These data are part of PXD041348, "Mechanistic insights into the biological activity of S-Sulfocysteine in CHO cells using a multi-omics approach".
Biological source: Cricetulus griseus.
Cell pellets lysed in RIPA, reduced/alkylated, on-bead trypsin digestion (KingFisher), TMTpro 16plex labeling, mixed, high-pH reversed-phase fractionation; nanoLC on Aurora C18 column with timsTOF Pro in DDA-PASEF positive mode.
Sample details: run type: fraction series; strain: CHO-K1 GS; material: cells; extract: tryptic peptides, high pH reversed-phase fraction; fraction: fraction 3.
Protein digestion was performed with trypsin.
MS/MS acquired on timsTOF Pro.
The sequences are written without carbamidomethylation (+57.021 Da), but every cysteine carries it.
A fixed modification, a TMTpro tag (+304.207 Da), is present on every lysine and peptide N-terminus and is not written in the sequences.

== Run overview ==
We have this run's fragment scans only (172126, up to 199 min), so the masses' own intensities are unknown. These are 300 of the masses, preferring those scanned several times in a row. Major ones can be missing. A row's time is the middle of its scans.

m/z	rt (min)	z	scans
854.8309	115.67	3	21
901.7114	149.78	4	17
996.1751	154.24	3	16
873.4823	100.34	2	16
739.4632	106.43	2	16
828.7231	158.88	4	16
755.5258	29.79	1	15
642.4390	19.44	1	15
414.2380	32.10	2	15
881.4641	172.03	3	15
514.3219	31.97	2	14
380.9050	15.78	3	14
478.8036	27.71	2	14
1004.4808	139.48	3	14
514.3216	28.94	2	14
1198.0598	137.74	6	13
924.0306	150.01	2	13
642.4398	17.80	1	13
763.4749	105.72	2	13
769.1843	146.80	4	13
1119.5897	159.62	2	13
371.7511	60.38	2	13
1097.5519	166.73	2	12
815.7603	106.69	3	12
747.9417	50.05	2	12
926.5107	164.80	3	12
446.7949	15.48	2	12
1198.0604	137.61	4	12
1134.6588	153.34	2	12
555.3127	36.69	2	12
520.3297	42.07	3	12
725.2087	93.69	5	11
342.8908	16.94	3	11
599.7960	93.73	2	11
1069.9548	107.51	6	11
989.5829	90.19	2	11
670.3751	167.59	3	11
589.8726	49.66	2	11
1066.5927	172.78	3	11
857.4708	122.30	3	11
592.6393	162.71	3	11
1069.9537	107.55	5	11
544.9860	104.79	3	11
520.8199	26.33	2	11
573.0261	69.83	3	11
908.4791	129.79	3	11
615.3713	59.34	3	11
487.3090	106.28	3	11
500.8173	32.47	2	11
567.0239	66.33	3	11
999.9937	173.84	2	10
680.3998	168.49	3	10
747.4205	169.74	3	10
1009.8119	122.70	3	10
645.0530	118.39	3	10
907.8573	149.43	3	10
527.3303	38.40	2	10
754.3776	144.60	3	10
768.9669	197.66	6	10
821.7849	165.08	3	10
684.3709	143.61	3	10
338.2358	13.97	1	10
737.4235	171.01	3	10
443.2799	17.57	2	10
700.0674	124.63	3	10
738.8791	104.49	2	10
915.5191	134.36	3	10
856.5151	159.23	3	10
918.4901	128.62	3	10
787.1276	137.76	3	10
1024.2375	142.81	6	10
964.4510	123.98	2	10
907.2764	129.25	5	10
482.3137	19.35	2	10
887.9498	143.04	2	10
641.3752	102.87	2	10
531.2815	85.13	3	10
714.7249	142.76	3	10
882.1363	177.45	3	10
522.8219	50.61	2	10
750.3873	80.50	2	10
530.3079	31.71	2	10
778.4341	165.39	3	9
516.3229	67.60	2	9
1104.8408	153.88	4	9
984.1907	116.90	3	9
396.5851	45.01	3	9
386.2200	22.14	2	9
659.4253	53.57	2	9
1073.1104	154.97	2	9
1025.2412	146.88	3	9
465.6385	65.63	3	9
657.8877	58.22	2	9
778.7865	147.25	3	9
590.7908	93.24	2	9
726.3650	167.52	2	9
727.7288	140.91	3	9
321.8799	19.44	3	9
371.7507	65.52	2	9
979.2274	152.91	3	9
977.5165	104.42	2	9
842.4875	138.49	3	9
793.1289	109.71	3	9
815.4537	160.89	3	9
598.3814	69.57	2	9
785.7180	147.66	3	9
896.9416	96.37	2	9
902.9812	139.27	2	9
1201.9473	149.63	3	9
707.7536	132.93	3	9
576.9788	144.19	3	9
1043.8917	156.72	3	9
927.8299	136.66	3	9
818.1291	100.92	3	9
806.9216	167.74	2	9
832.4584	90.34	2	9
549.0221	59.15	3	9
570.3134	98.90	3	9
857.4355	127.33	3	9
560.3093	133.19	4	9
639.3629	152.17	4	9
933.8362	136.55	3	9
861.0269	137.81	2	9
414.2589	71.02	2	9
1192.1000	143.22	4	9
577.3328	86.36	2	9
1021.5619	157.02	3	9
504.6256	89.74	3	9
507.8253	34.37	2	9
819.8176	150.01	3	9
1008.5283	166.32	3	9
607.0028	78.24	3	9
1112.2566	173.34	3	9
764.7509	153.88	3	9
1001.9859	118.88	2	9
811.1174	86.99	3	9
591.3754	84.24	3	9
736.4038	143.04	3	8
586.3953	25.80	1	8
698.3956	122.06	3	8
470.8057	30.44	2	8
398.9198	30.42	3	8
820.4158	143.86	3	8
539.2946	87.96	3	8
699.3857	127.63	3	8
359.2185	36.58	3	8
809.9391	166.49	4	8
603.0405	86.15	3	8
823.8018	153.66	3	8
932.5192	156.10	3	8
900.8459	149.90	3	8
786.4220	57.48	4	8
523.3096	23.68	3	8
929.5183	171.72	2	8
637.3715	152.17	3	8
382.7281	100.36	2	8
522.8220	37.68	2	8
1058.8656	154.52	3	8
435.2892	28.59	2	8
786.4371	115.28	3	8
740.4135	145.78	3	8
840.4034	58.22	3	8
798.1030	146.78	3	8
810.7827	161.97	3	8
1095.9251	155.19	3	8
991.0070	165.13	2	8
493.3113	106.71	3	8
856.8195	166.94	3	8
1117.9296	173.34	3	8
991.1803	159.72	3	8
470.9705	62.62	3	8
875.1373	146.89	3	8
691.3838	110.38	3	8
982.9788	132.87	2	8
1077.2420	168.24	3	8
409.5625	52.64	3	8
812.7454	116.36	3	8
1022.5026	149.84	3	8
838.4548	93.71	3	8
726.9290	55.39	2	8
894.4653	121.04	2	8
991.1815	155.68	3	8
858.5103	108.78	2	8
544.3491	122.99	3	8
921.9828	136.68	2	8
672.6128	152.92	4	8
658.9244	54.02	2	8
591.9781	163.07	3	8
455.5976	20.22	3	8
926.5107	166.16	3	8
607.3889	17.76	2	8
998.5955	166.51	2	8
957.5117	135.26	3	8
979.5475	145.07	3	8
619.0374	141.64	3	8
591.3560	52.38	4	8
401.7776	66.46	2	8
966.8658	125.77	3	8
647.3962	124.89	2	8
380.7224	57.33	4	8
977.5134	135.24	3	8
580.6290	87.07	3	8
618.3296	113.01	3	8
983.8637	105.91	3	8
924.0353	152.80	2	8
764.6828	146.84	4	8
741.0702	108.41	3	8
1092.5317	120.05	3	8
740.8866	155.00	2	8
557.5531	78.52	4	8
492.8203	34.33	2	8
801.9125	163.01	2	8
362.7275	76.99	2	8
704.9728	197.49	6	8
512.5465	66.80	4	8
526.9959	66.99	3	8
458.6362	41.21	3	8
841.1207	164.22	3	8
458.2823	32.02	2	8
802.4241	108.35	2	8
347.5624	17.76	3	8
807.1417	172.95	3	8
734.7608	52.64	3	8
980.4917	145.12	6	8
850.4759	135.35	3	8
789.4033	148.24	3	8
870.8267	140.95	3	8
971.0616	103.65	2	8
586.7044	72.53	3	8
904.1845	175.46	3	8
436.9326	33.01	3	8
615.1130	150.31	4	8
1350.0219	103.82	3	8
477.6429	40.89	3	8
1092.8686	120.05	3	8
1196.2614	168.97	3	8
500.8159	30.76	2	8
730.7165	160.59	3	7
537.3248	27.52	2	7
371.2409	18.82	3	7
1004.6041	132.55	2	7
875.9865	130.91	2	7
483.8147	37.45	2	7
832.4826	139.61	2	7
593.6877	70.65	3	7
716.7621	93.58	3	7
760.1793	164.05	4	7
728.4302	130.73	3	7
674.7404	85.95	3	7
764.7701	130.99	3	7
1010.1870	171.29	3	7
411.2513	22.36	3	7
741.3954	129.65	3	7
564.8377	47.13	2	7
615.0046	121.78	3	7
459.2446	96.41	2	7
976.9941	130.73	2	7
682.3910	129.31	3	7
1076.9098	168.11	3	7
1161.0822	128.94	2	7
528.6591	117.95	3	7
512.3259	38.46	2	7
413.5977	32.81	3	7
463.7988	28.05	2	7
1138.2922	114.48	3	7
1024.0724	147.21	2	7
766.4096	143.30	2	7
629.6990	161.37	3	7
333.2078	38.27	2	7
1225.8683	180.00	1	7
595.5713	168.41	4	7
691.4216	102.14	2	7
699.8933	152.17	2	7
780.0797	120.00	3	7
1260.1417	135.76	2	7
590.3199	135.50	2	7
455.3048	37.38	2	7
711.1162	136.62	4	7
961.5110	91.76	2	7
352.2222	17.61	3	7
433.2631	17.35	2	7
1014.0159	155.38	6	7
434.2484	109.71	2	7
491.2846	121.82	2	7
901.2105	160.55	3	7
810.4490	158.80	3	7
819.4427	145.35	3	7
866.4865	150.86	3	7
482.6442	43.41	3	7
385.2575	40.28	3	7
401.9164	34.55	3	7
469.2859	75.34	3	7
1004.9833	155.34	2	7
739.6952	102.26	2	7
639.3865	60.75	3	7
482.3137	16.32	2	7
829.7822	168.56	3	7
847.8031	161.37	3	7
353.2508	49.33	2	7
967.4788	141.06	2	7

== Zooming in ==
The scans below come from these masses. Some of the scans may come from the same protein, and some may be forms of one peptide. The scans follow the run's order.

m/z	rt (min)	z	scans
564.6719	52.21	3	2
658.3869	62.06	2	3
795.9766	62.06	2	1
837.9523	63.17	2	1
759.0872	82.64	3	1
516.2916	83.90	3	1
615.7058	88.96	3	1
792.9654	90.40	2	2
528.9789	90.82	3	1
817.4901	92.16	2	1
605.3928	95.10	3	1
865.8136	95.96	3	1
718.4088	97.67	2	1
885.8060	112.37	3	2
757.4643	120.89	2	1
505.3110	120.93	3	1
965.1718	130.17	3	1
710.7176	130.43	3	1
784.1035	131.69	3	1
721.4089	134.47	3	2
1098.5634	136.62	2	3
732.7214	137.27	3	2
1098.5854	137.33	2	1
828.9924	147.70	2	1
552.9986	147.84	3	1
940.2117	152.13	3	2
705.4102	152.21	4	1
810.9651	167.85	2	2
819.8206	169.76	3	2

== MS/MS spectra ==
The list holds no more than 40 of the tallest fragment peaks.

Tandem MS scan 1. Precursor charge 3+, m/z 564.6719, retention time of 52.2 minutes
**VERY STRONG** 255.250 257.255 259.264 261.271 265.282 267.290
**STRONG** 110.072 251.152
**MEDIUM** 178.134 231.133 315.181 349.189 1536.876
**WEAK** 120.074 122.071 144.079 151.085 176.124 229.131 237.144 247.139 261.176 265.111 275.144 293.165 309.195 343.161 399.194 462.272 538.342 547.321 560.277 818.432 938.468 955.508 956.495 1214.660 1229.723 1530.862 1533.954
Peak labels:
ion	m/z
imm H	110.072
y3+	349.189
y4+	462.272
y5-NH3+	560.277
y7+	818.432
y8-NH3+	938.468
y8+	955.508
Assignment: KHLQDLSSR (90%)
Protein: Alpha-2-macroglobulin receptor-associated protein (Lrpap1, A0A8C2MNG9)

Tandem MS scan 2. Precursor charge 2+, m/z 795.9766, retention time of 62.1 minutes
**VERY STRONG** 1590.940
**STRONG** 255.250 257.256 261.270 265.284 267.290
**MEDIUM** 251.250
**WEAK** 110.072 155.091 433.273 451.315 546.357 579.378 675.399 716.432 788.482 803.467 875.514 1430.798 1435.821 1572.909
Peak labels:
ion	m/z
imm H	110.072
b1+	433.273
y1+	451.315
b2+	546.357
y2+	579.378
b3+	675.399
y3+	716.432
b4+	788.482
y4+	803.467
b5+	875.514
prec+	1590.940
Assignment: QLEISHQK (90%)
Protein: Alpha-2-macroglobulin receptor-associated protein (Lrpap1, A0A8C2MNG9)

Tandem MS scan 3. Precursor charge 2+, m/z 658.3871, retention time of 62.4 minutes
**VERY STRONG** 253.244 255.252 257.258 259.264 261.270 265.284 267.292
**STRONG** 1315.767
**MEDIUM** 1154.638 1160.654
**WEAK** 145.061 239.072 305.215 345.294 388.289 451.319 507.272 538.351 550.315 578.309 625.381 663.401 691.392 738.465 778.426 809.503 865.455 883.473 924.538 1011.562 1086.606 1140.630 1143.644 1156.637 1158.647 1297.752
Peak labels:
ion	m/z
tag ion	305.215
y1+	451.319
b2+	507.272
y2+	538.351
a3+	550.315
b3+	578.309
y3+	625.381
a4+	663.401
b4+	691.392
y4+	738.465
b5+	778.426
y5+	809.503
b6+	865.455
y6+	924.538
prec+	1315.767
Assignment: SDALSSK (90%)
Protein: Alpha-2-macroglobulin receptor-associated protein (Lrpap1, A0A8C2MNG9)

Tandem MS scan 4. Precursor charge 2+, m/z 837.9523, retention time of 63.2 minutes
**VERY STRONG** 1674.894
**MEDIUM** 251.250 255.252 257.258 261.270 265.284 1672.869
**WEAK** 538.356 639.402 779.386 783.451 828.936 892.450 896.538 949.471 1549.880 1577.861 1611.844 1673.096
Peak labels:
ion	m/z
y2+	538.356
y3+	639.402
y5+	783.451
prec-H2O++	828.936
b5+	892.450
y6+	896.538
b6+	949.471
prec+	1674.894
Assignment: CAQDLGSTSK (90%)
Protein: Talin-2 isoform X1 (Tln2, A0A9J7FSG3)

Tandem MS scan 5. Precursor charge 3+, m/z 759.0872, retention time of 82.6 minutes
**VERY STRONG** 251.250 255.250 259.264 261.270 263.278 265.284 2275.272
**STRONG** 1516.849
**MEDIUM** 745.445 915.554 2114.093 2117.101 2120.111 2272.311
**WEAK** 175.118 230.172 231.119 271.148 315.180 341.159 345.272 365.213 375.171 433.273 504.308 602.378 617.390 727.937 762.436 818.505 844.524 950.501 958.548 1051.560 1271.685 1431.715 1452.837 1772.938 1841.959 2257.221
Peak labels:
ion	m/z
y1+	175.118
b2+	433.273
b3+	504.308
b4+	617.390
b5+	745.445
b6+	844.524
y14++	950.501
y5+	958.548
y8+	1271.685
y9+	1431.715
Assignment: AGALQVCPTDSYTKR (90%)
Protein: Talin-2 isoform X1 (Tln2, A0A9J7FSG3)

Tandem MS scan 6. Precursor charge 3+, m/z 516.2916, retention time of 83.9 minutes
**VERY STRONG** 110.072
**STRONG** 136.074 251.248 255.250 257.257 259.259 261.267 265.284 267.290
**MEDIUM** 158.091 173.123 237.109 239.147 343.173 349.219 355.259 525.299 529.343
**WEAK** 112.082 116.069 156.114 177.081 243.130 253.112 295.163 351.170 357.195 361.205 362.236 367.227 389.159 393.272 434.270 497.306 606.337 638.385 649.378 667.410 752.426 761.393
Peak labels:
ion	m/z
imm H	110.072
imm Y	136.074
y1-NH3+	158.091
b1+	362.236
a2+	497.306
b2+	525.299
y4+	529.343
b3+	638.385
y5-NH3+	649.378
b4+	752.426
Assignment: GYLNEHLQLR (45%)
Protein: Superkiller complex protein 3 (Ttc37, G3H761), if the peptide is right

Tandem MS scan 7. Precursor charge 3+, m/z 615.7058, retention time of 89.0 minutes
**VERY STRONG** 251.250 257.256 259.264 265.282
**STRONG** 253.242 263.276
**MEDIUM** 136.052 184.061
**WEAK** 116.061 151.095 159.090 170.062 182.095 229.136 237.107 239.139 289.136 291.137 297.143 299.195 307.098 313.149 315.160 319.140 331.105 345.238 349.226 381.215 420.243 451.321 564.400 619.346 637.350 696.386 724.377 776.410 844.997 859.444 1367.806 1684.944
Peak labels:
ion	m/z
imm W	159.090
b1+	420.243
y1+	451.321
b4+	776.410
Assignment: DELNWKK (45%)
Protein: Alpha-2-macroglobulin receptor-associated protein (Lrpap1, A0A8C2MNG9), if the peptide is right

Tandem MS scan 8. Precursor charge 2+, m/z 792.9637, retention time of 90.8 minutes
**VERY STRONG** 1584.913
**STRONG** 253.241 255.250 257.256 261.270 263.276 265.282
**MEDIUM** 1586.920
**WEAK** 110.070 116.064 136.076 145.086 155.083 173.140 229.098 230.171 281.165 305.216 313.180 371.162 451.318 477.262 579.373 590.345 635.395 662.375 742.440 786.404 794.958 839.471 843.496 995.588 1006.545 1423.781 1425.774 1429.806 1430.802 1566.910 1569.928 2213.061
Peak labels:
ion	m/z
imm Y	136.076
tag ion	305.216
y1+	451.318
b2+	477.262
y2+	579.373
b3+	590.345
y3+	742.440
b6+	843.496
y6+	995.588
b7+	1006.545
prec+	1584.913
Assignment: GDLPGVYQK (90%)
Protein: Superkiller complex protein 3 (Ttc37, G3H761)

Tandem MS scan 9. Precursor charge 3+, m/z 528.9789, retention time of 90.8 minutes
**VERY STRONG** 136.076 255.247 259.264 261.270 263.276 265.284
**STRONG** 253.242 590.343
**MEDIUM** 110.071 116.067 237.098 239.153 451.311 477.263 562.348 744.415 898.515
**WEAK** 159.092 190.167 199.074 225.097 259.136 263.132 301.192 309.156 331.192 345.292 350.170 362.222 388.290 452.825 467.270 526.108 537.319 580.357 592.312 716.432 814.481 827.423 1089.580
Same neutral mass as scan 8, in a different charge state and at about the same time. The peaks in common include scan 8's b2+, b3+ and y1+.
Peak labels:
ion	m/z
imm Y	136.076
y1+	451.311
b2+	477.263
a3+	562.348
b3+	590.343
b5+	744.415
y5+	898.515
Assignment: GDLPGVYQK (98%)
Protein: Superkiller complex protein 3 (Ttc37, G3H761)

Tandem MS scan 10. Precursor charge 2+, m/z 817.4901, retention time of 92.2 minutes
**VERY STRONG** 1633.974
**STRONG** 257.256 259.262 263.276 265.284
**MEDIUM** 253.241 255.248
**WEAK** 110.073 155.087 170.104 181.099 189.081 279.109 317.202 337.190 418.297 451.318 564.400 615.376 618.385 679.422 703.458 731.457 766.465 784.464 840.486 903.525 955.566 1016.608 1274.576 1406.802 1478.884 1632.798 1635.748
Peak labels:
ion	m/z
imm H	110.073
b1+	418.297
y1+	451.318
y2+	564.400
b3+	618.385
y3+	679.422
b4+	731.457
y4+	766.465
y5+	903.525
b6+	955.566
y6+	1016.608
prec+	1633.974
Assignment: LAELHSDLK (90%)
Protein: Alpha-2-macroglobulin receptor-associated protein (Lrpap1, A0A8C2MNG9)

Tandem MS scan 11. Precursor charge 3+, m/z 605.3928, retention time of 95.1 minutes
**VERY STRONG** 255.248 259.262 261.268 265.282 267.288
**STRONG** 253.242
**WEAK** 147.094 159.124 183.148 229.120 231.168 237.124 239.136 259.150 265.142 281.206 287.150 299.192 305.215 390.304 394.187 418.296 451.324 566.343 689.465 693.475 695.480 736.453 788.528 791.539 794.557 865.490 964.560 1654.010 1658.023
Peak labels:
ion	m/z
tag ion	305.215
a1+	390.304
b1+	418.296
y1+	451.324
y2+	566.343
y4+	736.453
y5+	865.490
y6+	964.560
Assignment: LKVEGLDK (90%)
Protein: Alpha-2-macroglobulin receptor-associated protein (Lrpap1, A0A8C2MNG9)

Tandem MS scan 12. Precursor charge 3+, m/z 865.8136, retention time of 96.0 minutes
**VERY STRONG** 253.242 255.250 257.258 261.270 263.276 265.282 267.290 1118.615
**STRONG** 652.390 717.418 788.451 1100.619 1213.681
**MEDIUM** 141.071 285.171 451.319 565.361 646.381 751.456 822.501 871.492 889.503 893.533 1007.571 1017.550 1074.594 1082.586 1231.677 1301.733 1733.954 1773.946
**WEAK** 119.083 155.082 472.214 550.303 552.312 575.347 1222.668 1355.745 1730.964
Peak labels:
ion	m/z
y1+	451.319
y2+	565.361
b3+	575.347
b4+	646.381
y3+	652.390
b5+	717.418
y4+	751.456
b6+	788.451
y5+	822.501
b7-H2O+	871.492
b7+	889.503
y6+	893.533
y7+	1007.571
b8+	1017.550
b9-H2O+	1100.619
b9+	1118.615
b10-H2O+	1213.681
y9+	1222.668
b10+	1231.677
b12-H2O+	1355.745
b16+	1773.946
Assignment: QAAAAATQTIAASQNAAVSNK (99%)
Protein: Talin-2 isoform X1 (Tln2, A0A9J7FSG3)

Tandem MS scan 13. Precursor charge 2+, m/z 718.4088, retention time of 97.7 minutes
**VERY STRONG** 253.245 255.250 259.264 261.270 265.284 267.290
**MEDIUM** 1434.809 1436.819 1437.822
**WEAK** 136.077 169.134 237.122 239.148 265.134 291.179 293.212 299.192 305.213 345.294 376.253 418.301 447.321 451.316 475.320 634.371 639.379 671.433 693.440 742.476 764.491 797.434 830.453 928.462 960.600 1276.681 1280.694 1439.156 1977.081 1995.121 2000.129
Peak labels:
ion	m/z
imm Y	136.077
tag ion	305.213
b1+	418.301
y1+	451.316
b3+	634.371
y3+	639.379
b4+	797.434
b5+	928.462
Assignment: LDTYMGK (90%)
Protein: Superkiller complex protein 3 (Ttc37, G3H761)

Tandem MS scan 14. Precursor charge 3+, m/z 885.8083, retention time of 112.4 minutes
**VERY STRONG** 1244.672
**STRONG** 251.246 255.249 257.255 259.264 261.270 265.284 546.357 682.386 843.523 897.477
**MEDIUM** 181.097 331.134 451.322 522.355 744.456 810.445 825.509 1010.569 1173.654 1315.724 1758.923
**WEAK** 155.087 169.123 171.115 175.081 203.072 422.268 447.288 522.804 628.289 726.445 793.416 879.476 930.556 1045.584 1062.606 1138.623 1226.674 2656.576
Peak labels:
ion	m/z
b2+	447.288
y1+	451.322
y2+	522.355
b3+	546.357
internal PTVSDQ	628.289
y3+	682.386
b5-H2O+	726.445
b5+	744.456
y4-NH3+	793.416
y4+	810.445
b6-H2O+	825.509
b6+	843.523
y5-H2O+	879.476
y5+	897.477
b7+	930.556
y6+	1010.569
b8+	1045.584
y7+	1138.623
b9+	1173.654
b10-H2O+	1226.674
b10+	1244.672
b11+	1315.724
b15+	1758.923
Assignment: AAVPTVSDQAAAMQLSQCAK (99%)
Protein: Talin-2 isoform X1 (Tln2, A0A9J7FSG3)

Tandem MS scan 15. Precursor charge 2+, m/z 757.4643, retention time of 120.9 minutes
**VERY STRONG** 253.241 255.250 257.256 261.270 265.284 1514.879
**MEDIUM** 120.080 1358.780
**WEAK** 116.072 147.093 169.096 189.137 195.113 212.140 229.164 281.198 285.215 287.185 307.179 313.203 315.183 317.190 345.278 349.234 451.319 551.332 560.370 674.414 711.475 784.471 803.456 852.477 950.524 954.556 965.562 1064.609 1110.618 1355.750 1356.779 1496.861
Peak labels:
ion	m/z
imm F	120.080
y1+	451.319
b3+	560.370
b4+	674.414
y3+	711.475
b5+	803.456
b6+	950.524
y5+	954.556
Assignment: AALNEFLK (90%)
Protein: Superkiller complex protein 3 (Ttc37, G3H761)

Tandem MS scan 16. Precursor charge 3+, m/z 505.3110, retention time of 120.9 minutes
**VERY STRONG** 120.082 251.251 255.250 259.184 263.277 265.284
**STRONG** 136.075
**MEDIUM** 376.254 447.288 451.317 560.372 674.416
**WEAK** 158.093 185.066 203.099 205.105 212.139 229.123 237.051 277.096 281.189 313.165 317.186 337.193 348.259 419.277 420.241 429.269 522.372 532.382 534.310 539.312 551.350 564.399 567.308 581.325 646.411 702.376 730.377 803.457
Same neutral mass as scan 15, in a different charge state and at about the same time. The peaks in common include that scan's b3+, b4+, b5+ and y1+.
Peak labels:
ion	m/z
imm F	120.082
a1+	348.259
b1+	376.254
b2+	447.288
y1+	451.317
a3+	532.382
b3+	560.372
y2+	564.399
b4+	674.416
b5+	803.457
Assignment: AALNEFLK (99%)
Protein: Superkiller complex protein 3 (Ttc37, G3H761)

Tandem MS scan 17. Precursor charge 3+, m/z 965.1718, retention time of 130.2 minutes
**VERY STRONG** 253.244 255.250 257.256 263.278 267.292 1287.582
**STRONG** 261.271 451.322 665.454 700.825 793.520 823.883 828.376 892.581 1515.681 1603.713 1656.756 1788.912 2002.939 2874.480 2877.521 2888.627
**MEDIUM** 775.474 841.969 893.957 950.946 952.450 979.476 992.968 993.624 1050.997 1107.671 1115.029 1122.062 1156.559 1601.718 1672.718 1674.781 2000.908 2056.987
Peak labels:
ion	m/z
y1+	451.322
y3+	665.454
b10++	700.825
y4+	793.520
b13-H2O++	828.376
y5+	892.581
b15++	950.946
b16-NH3++	992.968
y6+	993.624
b17++	1050.997
y7+	1107.671
b18++	1115.029
b19-H2O++	1156.559
b9+	1287.582
b11+	1515.681
Assignment: AHEACGPMEIDSALNTVQTLK (90%)
Protein: Talin-2 isoform X1 (Tln2, A0A9J7FSG3)

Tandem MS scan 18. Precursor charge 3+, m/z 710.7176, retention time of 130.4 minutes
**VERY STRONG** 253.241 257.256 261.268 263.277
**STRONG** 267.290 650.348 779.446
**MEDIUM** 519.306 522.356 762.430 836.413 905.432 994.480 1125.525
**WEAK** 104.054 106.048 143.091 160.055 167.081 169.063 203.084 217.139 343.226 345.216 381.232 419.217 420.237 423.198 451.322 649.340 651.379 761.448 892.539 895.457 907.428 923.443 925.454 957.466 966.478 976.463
Peak labels:
ion	m/z
imm M	104.054
y4-H2O++	381.232
b1+	420.237
y1+	451.322
b2+	519.306
y2+	522.356
b3+	650.348
y4-H2O+	761.448
y4-NH3+	762.430
y4+	779.446
b5+	836.413
y5+	892.539
b6-H2O+	905.432
b6+	923.443
b7-H2O+	976.463
b7+	994.480
b8+	1125.525
Assignment: DVMEGSAMLIQEAK (99%)
Protein: Talin-2 isoform X1 (Tln2, A0A9J7FSG3)

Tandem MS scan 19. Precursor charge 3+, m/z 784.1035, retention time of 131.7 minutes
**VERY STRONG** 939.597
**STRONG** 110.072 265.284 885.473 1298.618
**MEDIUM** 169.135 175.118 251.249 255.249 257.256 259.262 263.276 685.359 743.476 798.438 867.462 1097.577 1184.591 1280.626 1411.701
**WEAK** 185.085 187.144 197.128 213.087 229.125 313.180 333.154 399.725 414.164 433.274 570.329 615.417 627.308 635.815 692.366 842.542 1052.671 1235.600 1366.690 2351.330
Peak labels:
ion	m/z
imm H	110.072
internal PV-CO	169.135
y1+	175.118
internal PV	197.128
internal PD	213.087
b4++	399.725
internal PDSN	414.164
b1+	433.274
b2+	570.329
y5+	615.417
b3+	685.359
y6+	743.476
b4+	798.438
y7+	842.542
b5-H2O+	867.462
b5+	885.473
y8+	939.597
y9+	1052.671
b8+	1184.591
b9-H2O+	1280.626
b9+	1298.618
b10+	1411.701
Assignment: QHDLSPDSNLPVQLLTIR (99%)
Protein: E3 ubiquitin-protein ligase TM129 isoform X1 (Tmem129, G3HK79)

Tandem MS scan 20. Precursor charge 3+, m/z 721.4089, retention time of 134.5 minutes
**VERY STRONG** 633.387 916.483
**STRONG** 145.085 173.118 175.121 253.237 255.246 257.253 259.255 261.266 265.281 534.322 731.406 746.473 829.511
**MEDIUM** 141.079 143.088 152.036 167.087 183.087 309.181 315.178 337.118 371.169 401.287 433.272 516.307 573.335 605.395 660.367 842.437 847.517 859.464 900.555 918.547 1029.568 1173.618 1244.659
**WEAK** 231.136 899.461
Peak labels:
ion	m/z
y1+	175.121
y3+	401.287
b1+	433.272
y4+	516.307
b2+	534.322
y5+	573.335
a3+	605.395
b3+	633.387
y6+	660.367
y7+	731.406
b4+	746.473
b5-H2O+	829.511
y8-NH3+	842.437
b5+	847.517
y8+	859.464
y9-NH3+	899.461
b6-H2O+	900.555
y9+	916.483
b6+	918.547
y10+	1029.568
y12+	1173.618
y13+	1244.659
Assignment: QTVLTAAGSIGQASGDLLR (99%)
Protein: Talin-2 isoform X1 (Tln2, A0A9J7FSG3)

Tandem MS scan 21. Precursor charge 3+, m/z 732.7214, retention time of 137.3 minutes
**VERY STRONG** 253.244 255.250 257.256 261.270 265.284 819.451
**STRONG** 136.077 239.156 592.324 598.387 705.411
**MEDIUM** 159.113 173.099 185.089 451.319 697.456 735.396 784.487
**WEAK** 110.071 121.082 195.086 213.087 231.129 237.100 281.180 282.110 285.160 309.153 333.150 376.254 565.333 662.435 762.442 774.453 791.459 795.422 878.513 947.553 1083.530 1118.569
Peak labels:
ion	m/z
imm Y	136.077
b1+	376.254
y1+	451.319
b3+	592.324
y2+	598.387
y3+	697.456
b4+	705.411
y4+	784.487
a5+	791.459
b5+	819.451
y5+	947.553
b8+	1118.569
Assignment: ASELNPDSMYSVFK (99%)
Protein: Superkiller complex protein 3 (Ttc37, G3H761)

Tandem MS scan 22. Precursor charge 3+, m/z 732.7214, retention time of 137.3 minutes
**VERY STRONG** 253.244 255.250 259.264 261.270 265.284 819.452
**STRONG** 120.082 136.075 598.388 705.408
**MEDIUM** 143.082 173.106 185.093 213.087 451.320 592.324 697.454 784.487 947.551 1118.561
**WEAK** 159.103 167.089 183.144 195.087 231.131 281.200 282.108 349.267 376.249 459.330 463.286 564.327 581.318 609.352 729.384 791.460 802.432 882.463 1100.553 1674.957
Same precursor as scan 21 and at about the same time. The peaks in common include scan 21's b4+, b5+, b8+, y1+, y2+, y3+, y4+ and y5+.
Peak labels:
ion	m/z
imm F	120.082
imm Y	136.075
b1+	376.249
y1+	451.320
b2+	463.286
a3+	564.327
b3+	592.324
y2+	598.388
y3+	697.454
b4+	705.408
y4+	784.487
a5+	791.460
b5-NH3+	802.432
b5+	819.452
y5+	947.551
b8-H2O+	1100.553
b8+	1118.561
Assignment: ASELNPDSMYSVFK (99%)
Protein: Superkiller complex protein 3 (Ttc37, G3H761)

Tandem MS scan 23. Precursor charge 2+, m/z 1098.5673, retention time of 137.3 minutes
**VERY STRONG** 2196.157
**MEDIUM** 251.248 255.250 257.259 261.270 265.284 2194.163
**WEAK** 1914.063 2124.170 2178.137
Peak labels:
ion	m/z
prec+	2196.157
Assignment: ASELNPDSMYSVFK (60%)
Protein: Superkiller complex protein 3 (Ttc37, G3H761), if the peptide is right

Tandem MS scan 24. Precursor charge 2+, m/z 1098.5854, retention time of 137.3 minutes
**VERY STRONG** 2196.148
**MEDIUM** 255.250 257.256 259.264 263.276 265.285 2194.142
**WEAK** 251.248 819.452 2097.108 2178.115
Peak labels:
ion	m/z
b5+	819.452
prec+	2196.148
Assignment: ASELNPDSMYSVFK (60%)
Protein: Superkiller complex protein 3 (Ttc37, G3H761), if the peptide is right

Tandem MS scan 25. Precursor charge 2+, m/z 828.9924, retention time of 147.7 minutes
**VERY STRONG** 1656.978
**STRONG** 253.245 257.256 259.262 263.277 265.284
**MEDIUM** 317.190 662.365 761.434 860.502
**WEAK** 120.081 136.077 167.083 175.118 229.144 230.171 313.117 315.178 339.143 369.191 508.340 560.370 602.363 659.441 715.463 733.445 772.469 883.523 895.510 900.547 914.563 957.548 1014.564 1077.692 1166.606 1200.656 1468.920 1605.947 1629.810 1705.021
Peak labels:
ion	m/z
imm F	120.081
y2+	508.340
b3+	560.370
b4+	659.441
y5+	883.523
prec+	1656.978
Assignment: AALVDFLDGK (90%)
Protein: Superkiller complex protein 3 (Ttc37, G3H761)

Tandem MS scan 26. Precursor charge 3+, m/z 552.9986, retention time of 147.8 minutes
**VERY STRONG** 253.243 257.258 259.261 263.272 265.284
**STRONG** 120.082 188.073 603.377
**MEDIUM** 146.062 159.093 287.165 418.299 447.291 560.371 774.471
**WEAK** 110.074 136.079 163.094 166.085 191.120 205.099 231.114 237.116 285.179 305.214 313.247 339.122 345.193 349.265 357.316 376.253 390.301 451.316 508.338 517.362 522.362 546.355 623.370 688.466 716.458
Peak labels:
ion	m/z
imm F	120.082
tag ion	305.214
b1+	376.253
b2+	447.291
y1+	451.316
y2+	508.338
b3+	560.371
y3+	623.370
b5+	774.471
Assignment: AALVDFLDGK (90%)
Protein: Superkiller complex protein 3 (Ttc37, G3H761)

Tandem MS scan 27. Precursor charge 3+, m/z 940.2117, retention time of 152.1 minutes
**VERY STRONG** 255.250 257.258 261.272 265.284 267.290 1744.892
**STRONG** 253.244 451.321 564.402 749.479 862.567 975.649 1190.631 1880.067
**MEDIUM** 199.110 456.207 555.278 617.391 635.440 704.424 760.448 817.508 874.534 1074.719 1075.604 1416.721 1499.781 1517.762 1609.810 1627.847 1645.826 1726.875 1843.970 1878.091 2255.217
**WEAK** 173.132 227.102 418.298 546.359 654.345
Peak labels:
ion	m/z
internal PE	227.102
b1+	418.298
y1+	451.321
internal PETQ	456.207
b3+	546.359
internal PETQV	555.278
y2+	564.402
b4+	617.391
y3+	635.440
internal PETQVV	654.345
b5+	704.424
y4+	749.479
b6+	817.508
y5+	862.567
b7+	874.534
y6+	975.649
y7+	1074.719
b9+	1075.604
b10+	1190.631
b12+	1416.721
b13+	1517.762
b14+	1645.826
b15-H2O+	1726.875
b15+	1744.892
b16+	1843.970
b20+	2255.217
Assignment: LGAASLGSNDPETQVVLINAIK (99%)
Protein: Talin-2 isoform X1 (Tln2, A0A9J7FSG3)

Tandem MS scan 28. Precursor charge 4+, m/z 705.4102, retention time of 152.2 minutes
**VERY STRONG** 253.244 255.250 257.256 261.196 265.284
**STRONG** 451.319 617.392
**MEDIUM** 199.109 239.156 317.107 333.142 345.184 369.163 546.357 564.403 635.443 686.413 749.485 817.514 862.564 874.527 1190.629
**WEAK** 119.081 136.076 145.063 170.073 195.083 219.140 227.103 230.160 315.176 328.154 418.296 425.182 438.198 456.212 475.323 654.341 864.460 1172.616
Same neutral mass as scan 27, in a different charge state and at about the same time. Shared peaks include scan 27's b6+, b7+, b10+, y1+, y2+, y3+, y4+ and y5+.
Peak labels:
ion	m/z
internal SND	317.107
b1+	418.296
y1+	451.319
b2+	475.323
b3+	546.357
y2+	564.403
b4+	617.392
y3+	635.443
internal PETQVV	654.341
b5-H2O+	686.413
y4+	749.485
b6+	817.514
y5+	862.564
b7+	874.527
b10-H2O+	1172.616
b10+	1190.629
Assignment: LGAASLGSNDPETQVVLINAIK (99%)
Protein: Talin-2 isoform X1 (Tln2, A0A9J7FSG3)

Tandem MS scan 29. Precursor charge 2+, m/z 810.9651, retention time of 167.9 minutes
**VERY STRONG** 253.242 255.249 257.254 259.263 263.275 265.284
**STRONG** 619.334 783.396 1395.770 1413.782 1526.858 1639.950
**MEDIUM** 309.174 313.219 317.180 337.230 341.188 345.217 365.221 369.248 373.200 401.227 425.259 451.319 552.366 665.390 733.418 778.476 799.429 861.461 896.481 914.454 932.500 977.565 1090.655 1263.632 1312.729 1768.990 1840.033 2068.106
Peak labels:
ion	m/z
b4+	665.390
b5+	778.476
b7+	977.565
b8+	1090.655
Assignment: FVGGIAQIIAAQE (65%)
Protein: Talin-2 isoform X1 (Tln2, A0A9J7FSG3), if the peptide is right

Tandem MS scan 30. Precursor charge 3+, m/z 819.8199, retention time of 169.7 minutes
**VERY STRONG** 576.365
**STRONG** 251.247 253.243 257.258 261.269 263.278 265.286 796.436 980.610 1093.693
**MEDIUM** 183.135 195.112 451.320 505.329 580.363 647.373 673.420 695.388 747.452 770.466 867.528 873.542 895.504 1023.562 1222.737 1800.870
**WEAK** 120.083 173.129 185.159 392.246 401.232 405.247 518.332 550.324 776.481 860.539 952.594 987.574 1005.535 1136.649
Peak labels:
ion	m/z
internal PP	195.112
b1+	392.246
internal PPPL	405.247
y1+	451.320
b2+	505.329
internal PPPLI	518.332
internal PPLIE	550.324
b3+	576.365
y2+	580.363
internal PPPLIE	647.373
b4+	673.420
y3+	695.388
b5+	770.466
y4+	796.436
b6+	867.528
y5+	895.504
b7+	980.610
y6+	1023.562
b8+	1093.693
y7+	1136.649
b9+	1222.737
Assignment: SLAPPPLIEVLQVTDEK (99%)
Protein: Protein kintoun (Dnaaf2, A0A8C2M3E8)

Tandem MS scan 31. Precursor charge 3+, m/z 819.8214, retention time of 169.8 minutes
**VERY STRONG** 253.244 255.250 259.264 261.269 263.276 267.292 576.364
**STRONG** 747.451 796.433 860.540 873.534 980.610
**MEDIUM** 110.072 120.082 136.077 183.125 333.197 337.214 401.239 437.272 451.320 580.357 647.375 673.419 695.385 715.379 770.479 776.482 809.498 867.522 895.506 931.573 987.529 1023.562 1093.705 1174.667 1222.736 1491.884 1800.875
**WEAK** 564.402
Same precursor as scan 30 and at about the same time. Recurring here: that scan's b8+, b9+, y1+, y2+, y3+, y4+, y5+ and y6+.
Peak labels:
ion	m/z
y1+	451.320
b3+	576.364
y2+	580.357
internal PPPLIE	647.375
b4+	673.419
y3+	695.385
b5+	770.479
y4+	796.433
b6+	867.522
y5+	895.506
b7+	980.610
y6+	1023.562
b8+	1093.705
b9+	1222.736
Assignment: SLAPPPLIEVLQVTDEK (99%)
Protein: Protein kintoun (Dnaaf2, A0A8C2M3E8)

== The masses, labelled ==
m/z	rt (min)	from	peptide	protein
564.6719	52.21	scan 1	KHLQDLSSR	Lrpap1
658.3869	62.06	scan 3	SDALSSK	Lrpap1
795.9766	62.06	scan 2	QLEISHQK	Lrpap1
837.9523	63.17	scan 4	CAQDLGSTSK	Tln2
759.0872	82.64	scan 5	AGALQVCPTDSYTKR	Tln2
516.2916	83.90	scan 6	GYLNEHLQLR (only a guess)	Ttc37, if the peptide is right
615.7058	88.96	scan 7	DELNWKK (only a guess)	Lrpap1, if the peptide is right
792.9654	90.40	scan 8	GDLPGVYQK	Ttc37
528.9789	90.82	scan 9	GDLPGVYQK	Ttc37
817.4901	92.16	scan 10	LAELHSDLK	Lrpap1
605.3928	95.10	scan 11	LKVEGLDK	Lrpap1
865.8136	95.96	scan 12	QAAAAATQTIAASQNAAVSNK	Tln2
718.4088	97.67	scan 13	LDTYMGK	Ttc37
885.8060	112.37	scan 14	AAVPTVSDQAAAMQLSQCAK	Tln2
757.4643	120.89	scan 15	AALNEFLK	Ttc37
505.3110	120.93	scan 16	AALNEFLK	Ttc37
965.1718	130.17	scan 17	AHEACGPMEIDSALNTVQTLK	Tln2
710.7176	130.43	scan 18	DVMEGSAMLIQEAK	Tln2
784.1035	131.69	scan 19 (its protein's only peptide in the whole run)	QHDLSPDSNLPVQLLTIR	Tmem129 (rests on one peptide)
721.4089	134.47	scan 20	QTVLTAAGSIGQASGDLLR	Tln2
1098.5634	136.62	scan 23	ASELNPDSMYSVFK (uncertain)	Ttc37, if the peptide is right
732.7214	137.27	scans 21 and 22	ASELNPDSMYSVFK	Ttc37
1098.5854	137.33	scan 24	ASELNPDSMYSVFK (uncertain)	Ttc37, if the peptide is right
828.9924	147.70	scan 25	AALVDFLDGK	Ttc37
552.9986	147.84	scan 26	AALVDFLDGK	Ttc37
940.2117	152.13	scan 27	LGAASLGSNDPETQVVLINAIK	Tln2
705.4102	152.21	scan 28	LGAASLGSNDPETQVVLINAIK	Tln2
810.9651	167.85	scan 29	FVGGIAQIIAAQE (uncertain)	Tln2, if the peptide is right
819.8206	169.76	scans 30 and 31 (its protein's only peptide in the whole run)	SLAPPPLIEVLQVTDEK	Dnaaf2 (rests on one peptide)

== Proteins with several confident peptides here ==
- Scans 1, 2, 3, 10 and 11: 5 peptides of Alpha-2-macroglobulin receptor-associated protein (Lrpap1, A0A8C2MNG9). These scans cover residues 79-87, 99-106, 217-223, 300-307 and 343-351 of its 360 residues. Scan 7 may belong here too.
- Scans 4, 5, 12, 14, 17, 18, 20, 27 and 28: 8 peptides of Talin-2 isoform X1 (Tln2, A0A9J7FSG3). These scans cover residues 640-658, 928-948, 1010-1029, 1045-1065, 1091-1100, 1161-1174, 1937-1951 and 2067-2088 of its 2544 residues. Scan 29 may belong here too.
- Scans 8, 9, 13, 15, 16, 21, 22, 25 and 26: 5 peptides of Superkiller complex protein 3 (Ttc37, G3H761). These scans cover residues 94-102, 488-494, 624-637, 682-691 and 1143-1150 of its 1563 residues. Scans 6, 23 and 24 may belong here too.